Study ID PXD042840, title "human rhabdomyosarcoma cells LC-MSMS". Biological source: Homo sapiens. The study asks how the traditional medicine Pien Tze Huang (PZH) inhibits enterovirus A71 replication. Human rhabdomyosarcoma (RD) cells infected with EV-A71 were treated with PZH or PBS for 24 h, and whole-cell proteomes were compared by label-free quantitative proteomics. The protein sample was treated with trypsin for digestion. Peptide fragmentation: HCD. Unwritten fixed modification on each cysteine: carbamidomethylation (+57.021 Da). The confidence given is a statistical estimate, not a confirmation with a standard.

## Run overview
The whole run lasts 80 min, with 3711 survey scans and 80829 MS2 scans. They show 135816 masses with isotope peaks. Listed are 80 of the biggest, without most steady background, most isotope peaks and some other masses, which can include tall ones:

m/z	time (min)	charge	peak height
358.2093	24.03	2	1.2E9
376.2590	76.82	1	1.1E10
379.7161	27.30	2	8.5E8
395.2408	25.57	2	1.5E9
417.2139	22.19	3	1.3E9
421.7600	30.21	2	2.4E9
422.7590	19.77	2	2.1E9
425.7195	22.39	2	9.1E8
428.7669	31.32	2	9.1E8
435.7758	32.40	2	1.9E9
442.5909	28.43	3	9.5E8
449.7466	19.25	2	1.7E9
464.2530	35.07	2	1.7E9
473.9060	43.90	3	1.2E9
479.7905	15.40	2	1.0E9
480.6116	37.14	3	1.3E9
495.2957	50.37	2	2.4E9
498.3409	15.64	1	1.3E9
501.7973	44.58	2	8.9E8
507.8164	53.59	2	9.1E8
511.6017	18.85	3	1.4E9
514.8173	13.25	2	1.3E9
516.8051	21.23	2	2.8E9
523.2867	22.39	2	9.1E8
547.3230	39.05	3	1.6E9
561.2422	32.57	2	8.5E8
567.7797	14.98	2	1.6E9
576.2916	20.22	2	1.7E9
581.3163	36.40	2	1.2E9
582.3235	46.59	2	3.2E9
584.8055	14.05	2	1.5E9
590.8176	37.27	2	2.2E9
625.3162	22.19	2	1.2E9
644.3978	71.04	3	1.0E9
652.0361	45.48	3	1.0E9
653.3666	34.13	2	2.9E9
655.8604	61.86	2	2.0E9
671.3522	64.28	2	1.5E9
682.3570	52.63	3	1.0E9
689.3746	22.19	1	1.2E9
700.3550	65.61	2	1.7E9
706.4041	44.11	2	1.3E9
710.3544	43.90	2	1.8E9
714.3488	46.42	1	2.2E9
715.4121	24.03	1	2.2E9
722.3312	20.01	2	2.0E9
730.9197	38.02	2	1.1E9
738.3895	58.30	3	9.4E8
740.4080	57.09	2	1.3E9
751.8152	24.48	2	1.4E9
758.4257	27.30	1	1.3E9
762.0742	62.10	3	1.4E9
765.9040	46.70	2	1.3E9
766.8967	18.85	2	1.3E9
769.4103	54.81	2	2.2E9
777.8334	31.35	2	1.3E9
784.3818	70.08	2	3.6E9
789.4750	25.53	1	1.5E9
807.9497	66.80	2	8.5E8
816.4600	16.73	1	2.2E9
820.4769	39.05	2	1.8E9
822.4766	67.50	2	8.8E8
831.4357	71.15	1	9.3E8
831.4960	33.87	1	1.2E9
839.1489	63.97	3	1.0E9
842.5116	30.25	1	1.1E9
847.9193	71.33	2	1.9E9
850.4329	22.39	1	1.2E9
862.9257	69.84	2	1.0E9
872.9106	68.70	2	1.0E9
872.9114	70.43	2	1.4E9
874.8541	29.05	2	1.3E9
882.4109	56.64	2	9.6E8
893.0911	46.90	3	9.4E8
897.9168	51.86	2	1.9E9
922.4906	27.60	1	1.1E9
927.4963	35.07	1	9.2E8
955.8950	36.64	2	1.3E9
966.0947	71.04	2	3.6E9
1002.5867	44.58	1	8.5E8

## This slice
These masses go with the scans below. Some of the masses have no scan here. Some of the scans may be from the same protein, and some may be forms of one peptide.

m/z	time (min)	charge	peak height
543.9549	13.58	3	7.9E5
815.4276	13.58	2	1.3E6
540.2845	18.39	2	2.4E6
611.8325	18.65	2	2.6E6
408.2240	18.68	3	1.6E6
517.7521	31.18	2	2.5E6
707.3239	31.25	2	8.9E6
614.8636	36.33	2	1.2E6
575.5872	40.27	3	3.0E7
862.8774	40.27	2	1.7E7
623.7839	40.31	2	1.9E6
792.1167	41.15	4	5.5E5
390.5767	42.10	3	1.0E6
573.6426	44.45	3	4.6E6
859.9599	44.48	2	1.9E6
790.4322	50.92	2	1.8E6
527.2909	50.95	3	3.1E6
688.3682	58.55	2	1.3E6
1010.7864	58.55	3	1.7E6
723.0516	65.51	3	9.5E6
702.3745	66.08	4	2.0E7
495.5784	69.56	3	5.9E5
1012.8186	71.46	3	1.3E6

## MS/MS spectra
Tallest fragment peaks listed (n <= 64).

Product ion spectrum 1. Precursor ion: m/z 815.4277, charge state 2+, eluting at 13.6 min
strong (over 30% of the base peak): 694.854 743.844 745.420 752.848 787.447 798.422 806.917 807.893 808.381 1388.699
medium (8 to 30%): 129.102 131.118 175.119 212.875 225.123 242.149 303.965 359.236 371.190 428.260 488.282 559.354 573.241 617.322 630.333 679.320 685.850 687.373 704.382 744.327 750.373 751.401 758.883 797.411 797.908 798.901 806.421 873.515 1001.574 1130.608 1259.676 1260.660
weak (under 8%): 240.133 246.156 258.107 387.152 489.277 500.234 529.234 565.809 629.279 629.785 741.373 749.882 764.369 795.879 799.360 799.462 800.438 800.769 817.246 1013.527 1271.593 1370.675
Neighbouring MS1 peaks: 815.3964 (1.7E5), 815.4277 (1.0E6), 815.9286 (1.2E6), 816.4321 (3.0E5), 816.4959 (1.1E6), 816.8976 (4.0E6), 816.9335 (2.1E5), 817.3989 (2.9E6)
Interpretation: LQEEEQKKEELAR
Estimated confidence: confident
Protein: Targeting protein for Xklp2 (TPX2, Q9ULW0)
Fragment annotation: 806.917: parent-NH3^2; 694.854: y11^2; 745.420: y6; 1388.699: y11; 242.149: b2; 175.119: y1; 758.883: y12^2; 750.373: y12-NH3^2; 873.515: y7; 617.322: y5; 806.421: parent-H2O^2; 1001.574: y8; 1130.608: y9; 630.333: y10^2; 488.282: y4; 225.123: b2-NH3; 371.190: b3; 359.236: y3; 685.850: y11-H2O^2; 428.260: y7-H2O^2; 749.882: y12-H2O^2; 565.809: y9^2; 246.156: y2; 258.107: int. QE; 500.234: b4; 1013.527: b8; 629.279: b5; 387.152: int. QEE

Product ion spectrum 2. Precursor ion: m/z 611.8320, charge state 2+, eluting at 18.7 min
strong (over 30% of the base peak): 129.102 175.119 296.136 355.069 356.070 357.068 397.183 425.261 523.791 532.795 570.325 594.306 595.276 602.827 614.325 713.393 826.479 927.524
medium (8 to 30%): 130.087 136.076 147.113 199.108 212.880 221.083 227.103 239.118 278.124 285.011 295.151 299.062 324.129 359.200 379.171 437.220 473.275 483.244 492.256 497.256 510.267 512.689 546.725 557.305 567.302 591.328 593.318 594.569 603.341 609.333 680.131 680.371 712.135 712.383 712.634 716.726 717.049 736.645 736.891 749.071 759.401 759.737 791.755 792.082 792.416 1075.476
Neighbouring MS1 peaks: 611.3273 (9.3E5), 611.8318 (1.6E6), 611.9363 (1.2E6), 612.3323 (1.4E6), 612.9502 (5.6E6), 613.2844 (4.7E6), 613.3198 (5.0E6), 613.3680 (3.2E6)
Interpretation: SAHTLVGPTPSR
Estimated confidence: confident
Protein: Isoform 3 of Treacle protein (TCOF1, Q13428-3)
Fragment annotation: 175.119: y1; 614.325: y6; 713.393: y7; 927.524: y9; 523.791: y10-H2O^2; 826.479: y8; 602.827: parent-H2O^2; 296.136: b3; 397.183: b4; 532.795: y10^2; 492.256: b5-H2O; 510.267: b5; 557.305: y5; 278.124: b3-H2O; 379.171: b4-H2O; 359.200: y3; 609.333: b6; 591.328: b6-H2O

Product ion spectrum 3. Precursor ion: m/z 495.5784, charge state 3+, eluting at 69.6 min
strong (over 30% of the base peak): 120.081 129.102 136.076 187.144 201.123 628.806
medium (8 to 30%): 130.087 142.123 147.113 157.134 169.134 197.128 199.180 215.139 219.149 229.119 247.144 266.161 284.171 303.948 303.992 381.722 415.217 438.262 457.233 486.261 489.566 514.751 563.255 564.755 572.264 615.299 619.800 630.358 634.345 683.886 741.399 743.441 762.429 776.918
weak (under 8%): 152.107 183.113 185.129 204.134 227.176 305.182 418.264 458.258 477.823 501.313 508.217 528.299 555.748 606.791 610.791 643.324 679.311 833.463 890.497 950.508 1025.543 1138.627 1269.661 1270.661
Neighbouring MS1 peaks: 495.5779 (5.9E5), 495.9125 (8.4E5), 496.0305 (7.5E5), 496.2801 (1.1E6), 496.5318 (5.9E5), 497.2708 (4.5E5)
Interpretation: DLLDDLKSELTGK plus a calcium ion in place of two protons (+37.947 Da), site not determined
Estimated confidence: fairly confident
Protein: Annexin A5 (ANXA5, P08758)
Fragment annotation: 201.123: a2; 628.806: y11^2; 129.102: y1-H2O; 619.800: y11-H2O^2; 572.264: y10^2; 634.345: y6; 229.119: b2; 457.233: b4; 130.087: y1-NH3; 563.255: y10-H2O^2; 147.113: y1; 381.722: y7^2; 514.751: y9^2; 489.566: parent-H2O^3; 438.262: y8^2; 762.429: y7; 204.134: y2; 305.182: y3; 418.264: y4; 458.258: int. LKSE

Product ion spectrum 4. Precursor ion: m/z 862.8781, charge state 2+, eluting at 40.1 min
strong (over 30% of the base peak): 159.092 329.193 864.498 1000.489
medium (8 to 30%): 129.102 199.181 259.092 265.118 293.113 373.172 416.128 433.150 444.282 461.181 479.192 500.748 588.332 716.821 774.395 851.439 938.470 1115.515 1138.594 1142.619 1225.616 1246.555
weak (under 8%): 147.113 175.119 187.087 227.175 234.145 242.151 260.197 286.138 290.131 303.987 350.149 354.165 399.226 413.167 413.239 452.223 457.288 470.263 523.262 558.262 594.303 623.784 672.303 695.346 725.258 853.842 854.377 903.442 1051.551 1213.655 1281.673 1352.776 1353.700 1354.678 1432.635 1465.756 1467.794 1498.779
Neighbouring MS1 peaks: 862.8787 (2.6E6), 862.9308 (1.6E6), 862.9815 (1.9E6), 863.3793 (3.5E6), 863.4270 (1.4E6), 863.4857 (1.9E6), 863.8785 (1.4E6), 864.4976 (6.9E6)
Interpretation: EYWMDPEGEMKPGR
Estimated confidence: confident
Protein: Activated RNA polymerase II transcriptional coactivator p15 (SUB1, P53999)
Fragment annotation: 1000.489: y9; 159.092: immonium W; 329.193: y3; 1115.515: y10; 500.748: y9^2; 479.192: b3; 293.113: b2; 461.181: b3-H2O; 265.118: a2; 1246.555: y11; 774.395: y7; 716.821: y12^2; 588.332: y5; 175.119: y1; 558.262: y10^2; 457.288: y4; 1432.635: y12; 452.223: y8^2; 903.442: y8; 672.303: int. PEGEMK; 725.258: b5; 413.167: int. PEGE; 350.149: int. YW; 623.784: y11^2

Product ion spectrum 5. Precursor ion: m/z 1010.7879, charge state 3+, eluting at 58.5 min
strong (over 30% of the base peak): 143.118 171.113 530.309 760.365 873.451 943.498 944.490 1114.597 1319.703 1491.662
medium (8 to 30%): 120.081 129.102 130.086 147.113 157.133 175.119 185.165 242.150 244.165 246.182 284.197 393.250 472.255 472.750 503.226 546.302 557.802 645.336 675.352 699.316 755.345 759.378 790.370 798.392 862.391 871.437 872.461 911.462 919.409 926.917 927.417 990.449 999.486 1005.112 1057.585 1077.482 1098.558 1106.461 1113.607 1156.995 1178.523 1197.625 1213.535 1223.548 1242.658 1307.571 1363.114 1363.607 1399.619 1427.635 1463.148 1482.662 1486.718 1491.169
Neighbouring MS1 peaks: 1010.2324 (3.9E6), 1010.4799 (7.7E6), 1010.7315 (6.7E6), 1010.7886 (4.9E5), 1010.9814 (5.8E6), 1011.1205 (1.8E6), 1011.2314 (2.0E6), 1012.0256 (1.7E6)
Interpretation: VLDNYLTSPLPEEVDETSAEDEGVSQR with a calcium ion in place of two protons (+37.947 Da) (unlocalised)
Estimated confidence: tentative
Protein: Chloride intracellular channel protein 1 (CLIC1, O00299), if the peptide is right
Fragment annotation: 1491.662: b13-H2O; 1363.607: b12-NH3; 1005.112: parent-NH3^3; 675.352: y6; 1178.523: y11; 1077.482: y10; 919.409: y8; 1106.461: y20^2; 185.165: a2; 1307.571: y12; 790.370: y7; 990.449: y9; 546.302: y5; 1156.995: y21^2; 175.119: y1; 1213.535: y22^2; 472.255: y4-NH3

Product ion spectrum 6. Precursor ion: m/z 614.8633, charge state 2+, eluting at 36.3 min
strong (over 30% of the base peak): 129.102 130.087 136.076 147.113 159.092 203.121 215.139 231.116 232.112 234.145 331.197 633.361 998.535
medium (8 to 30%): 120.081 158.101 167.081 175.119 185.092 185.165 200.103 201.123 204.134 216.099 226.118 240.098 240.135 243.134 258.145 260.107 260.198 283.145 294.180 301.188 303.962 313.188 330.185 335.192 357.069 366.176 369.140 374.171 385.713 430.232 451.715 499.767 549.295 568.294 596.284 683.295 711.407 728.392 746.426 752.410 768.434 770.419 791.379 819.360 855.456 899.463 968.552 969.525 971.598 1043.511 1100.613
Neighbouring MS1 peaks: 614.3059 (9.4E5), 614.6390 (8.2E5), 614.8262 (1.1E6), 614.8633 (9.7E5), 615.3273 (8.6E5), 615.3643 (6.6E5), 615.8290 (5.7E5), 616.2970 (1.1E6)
Interpretation: KEIDVISIPSK
Estimated confidence: confident
Protein: Kinesin-like protein KIF2C (KIF2C, Q99661)
Fragment annotation: 129.102: y1-H2O; 331.197: y3; 147.113: y1; 234.145: y2; 130.087: y1-NH3; 240.135: b2-H2O; 258.145: b2; 568.294: b5-NH3; 313.188: y3-H2O; 1100.613: y10
Probable second peptide in the scan: MVVEHPEFLK (2+), giving 231.116: b2; 260.198: y2; 330.185: b3; 596.284: b5; 633.361: y5; 770.419: y6; 899.463: y7; 998.535: y8

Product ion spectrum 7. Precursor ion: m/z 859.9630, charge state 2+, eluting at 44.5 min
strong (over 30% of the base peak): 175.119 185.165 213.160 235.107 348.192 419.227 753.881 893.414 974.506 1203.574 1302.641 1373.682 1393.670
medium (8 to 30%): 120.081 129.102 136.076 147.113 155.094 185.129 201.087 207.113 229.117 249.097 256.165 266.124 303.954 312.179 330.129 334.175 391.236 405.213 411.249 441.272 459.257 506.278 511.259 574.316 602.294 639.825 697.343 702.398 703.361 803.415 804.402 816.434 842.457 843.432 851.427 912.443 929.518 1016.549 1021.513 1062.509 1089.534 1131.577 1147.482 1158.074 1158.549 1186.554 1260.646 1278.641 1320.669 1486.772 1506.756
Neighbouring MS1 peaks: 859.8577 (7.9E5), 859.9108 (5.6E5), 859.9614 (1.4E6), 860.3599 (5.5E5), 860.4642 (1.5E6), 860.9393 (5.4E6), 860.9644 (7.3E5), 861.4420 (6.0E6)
Interpretation: IVIDFDSINSRPSQK
Estimated confidence: confident
Protein: Deoxycytidylate deaminase (DCTD, P32321)
Fragment annotation: 213.160: b2; 185.165: a2; 753.881: y13^2; 1393.670: y12; 1131.577: y10; 1016.549: y9; 129.102: y1-H2O; 816.434: y7; 1506.756: y13; 1278.641: y11; 639.825: y11^2; 459.257: y4; 147.113: y1; 703.361: b6; 120.081: immonium F; 803.415: y14^2; 697.343: y12^2; 929.518: y8; 441.272: b4
Probable second peptide in the scan: HQIQSYTCEIDALKGTNDSLMR (3+), giving 175.119: y1; 266.124: b2; 506.278: y4; 893.414: y8; 1021.513: y9; 1147.482: b9

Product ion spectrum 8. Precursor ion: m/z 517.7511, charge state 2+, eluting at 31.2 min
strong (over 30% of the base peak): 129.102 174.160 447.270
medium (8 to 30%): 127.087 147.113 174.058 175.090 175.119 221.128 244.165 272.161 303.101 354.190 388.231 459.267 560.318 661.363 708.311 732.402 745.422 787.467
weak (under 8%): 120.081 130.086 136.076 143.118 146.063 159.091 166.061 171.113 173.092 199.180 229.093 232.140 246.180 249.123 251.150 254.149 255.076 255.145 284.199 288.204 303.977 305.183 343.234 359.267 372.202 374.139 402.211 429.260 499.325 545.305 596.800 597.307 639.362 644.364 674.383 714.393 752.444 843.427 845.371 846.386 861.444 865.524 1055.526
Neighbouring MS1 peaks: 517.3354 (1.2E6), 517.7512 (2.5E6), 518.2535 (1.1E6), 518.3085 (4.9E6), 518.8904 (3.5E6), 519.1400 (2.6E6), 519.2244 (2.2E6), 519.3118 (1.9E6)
Interpretation: (ac)-MEATTAGVGR
Estimated confidence: confident
Protein: Coiled-coil domain-containing protein 12 (CCDC12, Q8WUD4)
Fragment annotation: 661.363: y7; 303.101: b2; 560.318: y6; 388.231: y4; 174.058: b1; 732.402: y8; 459.267: y5; 175.119: y1; 146.063: a1; 861.444: y9; 232.140: y2; 374.139: b3; 714.393: y8-H2O; 843.427: y9-H2O

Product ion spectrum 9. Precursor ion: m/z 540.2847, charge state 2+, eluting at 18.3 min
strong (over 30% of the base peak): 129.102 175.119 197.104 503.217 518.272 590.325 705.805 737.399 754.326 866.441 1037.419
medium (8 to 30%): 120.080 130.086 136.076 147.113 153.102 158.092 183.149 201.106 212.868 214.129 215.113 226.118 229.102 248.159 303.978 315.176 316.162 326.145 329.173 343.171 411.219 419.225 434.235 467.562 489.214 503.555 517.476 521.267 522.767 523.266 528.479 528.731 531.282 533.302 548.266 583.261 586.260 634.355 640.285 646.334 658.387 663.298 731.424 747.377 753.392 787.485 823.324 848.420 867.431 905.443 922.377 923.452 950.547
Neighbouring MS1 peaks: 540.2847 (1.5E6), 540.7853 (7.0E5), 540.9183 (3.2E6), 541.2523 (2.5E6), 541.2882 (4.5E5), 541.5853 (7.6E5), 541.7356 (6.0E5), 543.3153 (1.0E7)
Interpretation: GREFGVTTGR
Estimated confidence: confident
Protein: Adenylosuccinate synthetase isozyme 2 (ADSS2, P30520)
Fragment annotation: 175.119: y1; 590.325: y6; 866.441: y8; 197.104: b2-NH3; 737.399: y7; 531.282: parent-H2O^2; 434.235: y4; 158.092: y1-NH3; 326.145: b3-NH3; 747.377: b7; 646.334: b6; 905.443: b9; 848.420: b8; 343.171: b3; 120.080: immonium F; 214.129: b2; 533.302: y5; 215.113: y2-NH3; 315.176: a3; 316.162: y3-NH3

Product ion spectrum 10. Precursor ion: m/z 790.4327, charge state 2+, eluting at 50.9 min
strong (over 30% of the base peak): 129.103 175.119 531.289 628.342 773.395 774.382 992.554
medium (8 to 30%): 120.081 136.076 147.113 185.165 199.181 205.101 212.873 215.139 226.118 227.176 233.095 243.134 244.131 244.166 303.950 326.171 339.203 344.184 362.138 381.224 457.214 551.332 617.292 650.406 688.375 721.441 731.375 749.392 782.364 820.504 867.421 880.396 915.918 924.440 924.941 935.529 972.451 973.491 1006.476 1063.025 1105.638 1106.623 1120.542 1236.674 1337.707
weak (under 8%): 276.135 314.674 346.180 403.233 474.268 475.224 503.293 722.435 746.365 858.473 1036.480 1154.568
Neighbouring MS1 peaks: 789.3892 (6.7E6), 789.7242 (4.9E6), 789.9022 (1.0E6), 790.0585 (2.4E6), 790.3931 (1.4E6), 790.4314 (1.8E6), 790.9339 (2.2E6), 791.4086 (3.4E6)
Interpretation: IETMLGDVAVAVHPK
Estimated confidence: confident
Protein: Valine--tRNA ligase (VARS1, P26640)
Fragment annotation: 992.554: y10; 129.103: y1-H2O; 344.184: b3; 243.134: b2; 381.224: y3; 1105.638: y11; 244.166: y2; 721.441: y7; 215.139: a2; 326.171: b3-H2O; 551.332: y5; 650.406: y6; 147.113: y1; 1337.707: y13; 457.214: b4-H2O; 1236.674: y12; 362.138: int. ETM; 935.529: y9; 820.504: y8; 346.180: int. TML; 475.224: b4

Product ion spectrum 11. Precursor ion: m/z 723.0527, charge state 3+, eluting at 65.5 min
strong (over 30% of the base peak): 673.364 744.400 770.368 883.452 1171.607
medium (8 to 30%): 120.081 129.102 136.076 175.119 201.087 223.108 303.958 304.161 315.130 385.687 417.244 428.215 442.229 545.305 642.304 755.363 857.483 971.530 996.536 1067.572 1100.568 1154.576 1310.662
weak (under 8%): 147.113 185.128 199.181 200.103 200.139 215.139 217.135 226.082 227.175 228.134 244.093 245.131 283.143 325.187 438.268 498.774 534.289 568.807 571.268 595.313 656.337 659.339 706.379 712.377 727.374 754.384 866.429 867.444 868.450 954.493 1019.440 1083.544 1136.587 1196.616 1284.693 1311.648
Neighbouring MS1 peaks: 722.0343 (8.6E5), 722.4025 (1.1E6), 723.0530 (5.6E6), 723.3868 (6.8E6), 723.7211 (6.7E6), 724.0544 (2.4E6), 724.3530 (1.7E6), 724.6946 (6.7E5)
Interpretation: AGPPGAHRSPATSAGPELAGLPR
Estimated confidence: tentative
Protein: RNA-binding protein MEX3A (MEX3A, A1L020), if the peptide is right
Fragment annotation: 744.400: b8; 883.452: b20-NH3^2; 971.530: y20^2; 1100.568: b12; 175.119: y1; 1067.572: y11; 428.215: int. PATSA; 712.377: y15^2; 1083.544: b12-NH3; 727.374: b8-NH3; 534.289: y11^2

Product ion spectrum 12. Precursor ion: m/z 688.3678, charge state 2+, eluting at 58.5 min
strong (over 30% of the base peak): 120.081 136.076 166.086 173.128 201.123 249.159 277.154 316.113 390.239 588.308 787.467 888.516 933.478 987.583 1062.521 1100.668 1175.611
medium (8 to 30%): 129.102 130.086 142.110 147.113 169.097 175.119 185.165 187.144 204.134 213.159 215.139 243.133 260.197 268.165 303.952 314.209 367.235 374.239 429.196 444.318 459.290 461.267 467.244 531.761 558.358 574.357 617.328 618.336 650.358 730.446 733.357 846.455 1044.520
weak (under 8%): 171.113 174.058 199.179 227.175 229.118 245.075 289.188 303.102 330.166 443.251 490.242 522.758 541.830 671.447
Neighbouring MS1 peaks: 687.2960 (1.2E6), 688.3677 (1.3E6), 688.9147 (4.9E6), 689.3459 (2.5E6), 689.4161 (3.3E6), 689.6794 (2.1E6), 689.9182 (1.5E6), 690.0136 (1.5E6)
Interpretation: SILESLDKWER
Estimated confidence: confident
Protein: cAMP-dependent protein kinase type I-alpha regulatory subunit (PRKAR1A, P10644)
Fragment annotation: 173.128: a2; 201.123: b2; 588.308: y9^2; 933.478: y7; 1062.521: y8; 1175.611: y9; 175.119: y1; 618.336: y4; 733.357: y5; 314.209: b3; 846.455: y6; 531.761: y8^2; 467.244: y7^2; 1044.520: y8-H2O; 522.758: y8-H2O^2; 490.242: y3; 443.251: b4; 330.166: int. LES

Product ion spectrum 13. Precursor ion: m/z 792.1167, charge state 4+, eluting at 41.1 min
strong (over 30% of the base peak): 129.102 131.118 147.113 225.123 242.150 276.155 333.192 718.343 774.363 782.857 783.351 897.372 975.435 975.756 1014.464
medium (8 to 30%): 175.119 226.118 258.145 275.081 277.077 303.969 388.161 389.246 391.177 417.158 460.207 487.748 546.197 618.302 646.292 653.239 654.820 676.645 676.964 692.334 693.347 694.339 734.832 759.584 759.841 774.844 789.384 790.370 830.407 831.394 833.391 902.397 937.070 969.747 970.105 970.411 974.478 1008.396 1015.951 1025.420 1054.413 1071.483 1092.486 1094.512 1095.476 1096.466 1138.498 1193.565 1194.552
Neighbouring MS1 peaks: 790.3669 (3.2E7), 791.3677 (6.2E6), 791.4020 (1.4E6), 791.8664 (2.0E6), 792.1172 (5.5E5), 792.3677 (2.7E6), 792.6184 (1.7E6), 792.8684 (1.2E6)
Interpretation: LQN(deam)GDLDHMIPQHCSSELDGKAPMVDEK
Estimated confidence: leaning
Protein: Metal cation symporter ZIP14 (SLC39A14, Q15043), if the peptide is right
Fragment annotation: 975.435: y26^3; 242.150: b2; 718.343: y6; 129.102: y1-H2O; 1014.464: y18^2; 276.155: y2; 147.113: y1; 225.123: b2-NH3; 789.384: y7; 258.145: y2-H2O; 833.391: y15^2; 618.302: b11^2; 676.645: y18^3; 391.177: y3; 974.478: y9; 1138.498: b10; 487.748: y9^2; 1096.466: b19^2; 1025.420: b9; 1008.396: b9-NH3

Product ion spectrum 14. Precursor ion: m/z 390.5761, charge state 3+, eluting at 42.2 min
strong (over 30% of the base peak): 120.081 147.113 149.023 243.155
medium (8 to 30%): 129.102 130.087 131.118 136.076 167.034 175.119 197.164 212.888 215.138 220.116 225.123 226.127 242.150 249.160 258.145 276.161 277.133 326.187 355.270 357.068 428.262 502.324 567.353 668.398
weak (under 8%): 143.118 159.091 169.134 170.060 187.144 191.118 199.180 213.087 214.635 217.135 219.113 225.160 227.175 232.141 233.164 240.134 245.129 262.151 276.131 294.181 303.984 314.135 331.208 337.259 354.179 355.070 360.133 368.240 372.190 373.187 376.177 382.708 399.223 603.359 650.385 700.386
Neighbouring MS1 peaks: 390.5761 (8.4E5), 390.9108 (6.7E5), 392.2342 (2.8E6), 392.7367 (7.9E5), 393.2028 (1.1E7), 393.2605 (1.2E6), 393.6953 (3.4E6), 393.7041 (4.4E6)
Interpretation: KLLPDTILEK
Estimated confidence: fairly confident
Protein: U3 small nucleolar RNA-associated protein NOL7 (NOL7, Q9UMY1)
Fragment annotation: 147.113: y1; 243.155: y4-NH3^2; 129.102: y1-H2O; 355.270: b3; 130.087: y1-NH3; 326.187: b6-NH3^2; 258.145: y2-H2O; 668.398: b6; 567.353: b5; 502.324: y4; 337.259: b3-H2O; 650.385: b6-H2O; 399.223: y7-H2O^2; 314.135: int. PDT; 225.160: b2-NH3; 169.134: b3-H2O^2; 700.386: y6-H2O

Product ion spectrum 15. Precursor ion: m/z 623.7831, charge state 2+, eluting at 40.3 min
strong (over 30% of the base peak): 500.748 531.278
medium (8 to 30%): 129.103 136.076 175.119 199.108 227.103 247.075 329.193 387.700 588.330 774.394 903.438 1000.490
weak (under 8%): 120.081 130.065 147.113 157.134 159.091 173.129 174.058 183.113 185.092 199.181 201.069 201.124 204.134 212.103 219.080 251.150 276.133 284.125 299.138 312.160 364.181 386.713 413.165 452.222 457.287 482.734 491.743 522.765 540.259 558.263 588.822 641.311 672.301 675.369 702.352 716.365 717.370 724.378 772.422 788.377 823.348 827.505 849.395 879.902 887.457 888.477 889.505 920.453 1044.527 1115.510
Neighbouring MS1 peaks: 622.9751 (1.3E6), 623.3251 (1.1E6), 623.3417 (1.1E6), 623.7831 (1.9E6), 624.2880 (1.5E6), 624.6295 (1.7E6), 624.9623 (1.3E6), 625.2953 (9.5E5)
Against scan 4, this peptide measures about 478.19 Da lighter. The peaks in common include scan 4's y5, y7, y8, y8^2, y9, y9^2, y10 and y10^2. Moved by the same mass: that scan's b5 to 247.075 (b2 here).
Interpretation: MDPEGEMKPGR
Estimated confidence: confident
Protein: Activated RNA polymerase II transcriptional coactivator p15 (SUB1, P53999)
Fragment annotation: 500.748: y9^2; 774.394: y7; 329.193: y3; 1000.490: y9; 227.103: int. PE; 588.330: y5; 175.119: y1; 903.438: y8; 199.108: int. PE-CO; 387.700: y7^2; 247.075: b2; 558.263: y10^2; 457.287: y4; 452.222: y8^2; 413.165: int. PEGE; 717.370: y6; 219.080: a2; 284.125: int. PEG; 491.743: y9-H2O^2; 672.301: int. PEGEMK; 1115.510: y10

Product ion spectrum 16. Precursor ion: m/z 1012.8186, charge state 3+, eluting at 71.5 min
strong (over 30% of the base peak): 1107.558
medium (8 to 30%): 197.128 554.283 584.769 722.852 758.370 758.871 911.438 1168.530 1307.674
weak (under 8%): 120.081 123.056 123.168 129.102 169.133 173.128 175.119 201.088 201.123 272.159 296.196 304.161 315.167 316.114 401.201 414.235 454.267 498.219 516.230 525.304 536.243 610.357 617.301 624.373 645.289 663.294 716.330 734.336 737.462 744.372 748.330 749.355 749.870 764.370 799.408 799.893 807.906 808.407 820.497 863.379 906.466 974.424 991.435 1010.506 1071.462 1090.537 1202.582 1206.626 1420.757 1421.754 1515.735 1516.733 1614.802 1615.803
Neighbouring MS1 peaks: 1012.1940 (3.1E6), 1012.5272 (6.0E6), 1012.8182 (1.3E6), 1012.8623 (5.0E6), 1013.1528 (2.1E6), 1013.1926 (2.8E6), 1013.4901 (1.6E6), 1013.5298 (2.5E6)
Interpretation: NLQGLLQMAITAGSEEPDPPPEPMSEER
Estimated confidence: fairly confident
Protein: Hsp70-binding protein 1 (HSPBP1, Q9NZL4)
Fragment annotation: 584.769: y10^2; 1168.530: y10; 536.243: y9^2; 748.330: y6; 175.119: y1; 974.424: y8; 304.161: y2
Probable second peptide in the scan: SLAEDFAEQPIKDAVITVPVFFNQAER (3+), giving 201.123: b2; 272.159: b3; 401.201: b4; 516.230: b5; 617.301: y5; 663.294: b6; 734.336: b7; 764.370: y6; 863.379: b8; 911.438: y7; 991.435: b9; 1010.506: y8; 1107.558: y9; 1206.626: y10; 1307.674: y11; 1420.757: y12; 1515.735: b14; 1614.802: b15

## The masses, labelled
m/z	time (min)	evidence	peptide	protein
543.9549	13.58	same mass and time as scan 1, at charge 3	LQEEEQKKEELAR	TPX2
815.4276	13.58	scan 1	LQEEEQKKEELAR	TPX2
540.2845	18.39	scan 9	GREFGVTTGR	ADSS2
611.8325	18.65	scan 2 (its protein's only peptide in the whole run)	SAHTLVGPTPSR	TCOF1 (rests on one peptide)
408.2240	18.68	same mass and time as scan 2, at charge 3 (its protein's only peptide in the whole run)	SAHTLVGPTPSR	TCOF1 (rests on one peptide)
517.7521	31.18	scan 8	(ac)-MEATTAGVGR	CCDC12
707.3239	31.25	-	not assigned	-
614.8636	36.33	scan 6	KEIDVISIPSK	KIF2C
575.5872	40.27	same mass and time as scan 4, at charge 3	EYWMDPEGEMKPGR	SUB1
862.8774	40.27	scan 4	EYWMDPEGEMKPGR	SUB1
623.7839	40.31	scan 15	MDPEGEMKPGR	SUB1
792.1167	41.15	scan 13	LQN(deam)GDLDHMIPQHCSSELDGKAPMVDEK (uncertain)	SLC39A14, if the peptide is right
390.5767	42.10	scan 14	KLLPDTILEK	NOL7
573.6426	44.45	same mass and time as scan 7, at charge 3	IVIDFDSINSRPSQK	DCTD
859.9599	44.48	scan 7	IVIDFDSINSRPSQK	DCTD
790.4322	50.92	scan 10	IETMLGDVAVAVHPK	VARS1
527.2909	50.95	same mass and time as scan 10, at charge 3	IETMLGDVAVAVHPK	VARS1
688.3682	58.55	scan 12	SILESLDKWER	PRKAR1A
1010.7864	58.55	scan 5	VLDNYLTSPLPEEVDETSAEDEGVSQR with a calcium ion in place of two protons (+37.947 Da); the site is not settled (only a guess)	CLIC1, if the peptide is right
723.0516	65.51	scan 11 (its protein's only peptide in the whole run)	AGPPGAHRSPATSAGPELAGLPR (uncertain)	MEX3A, if the peptide is right (rests on one peptide)
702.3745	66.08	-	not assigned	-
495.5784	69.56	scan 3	DLLDDLKSELTGK with a calcium ion in place of two protons (+37.947 Da) (unlocalised)	ANXA5
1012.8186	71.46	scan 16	NLQGLLQMAITAGSEEPDPPPEPMSEER	HSPBP1

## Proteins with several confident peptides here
- Scans 4 and 15: 2 peptides of Activated RNA polymerase II transcriptional coactivator p15 (SUB1, P53999). These scans cover residues 87-100 of its 127 residues.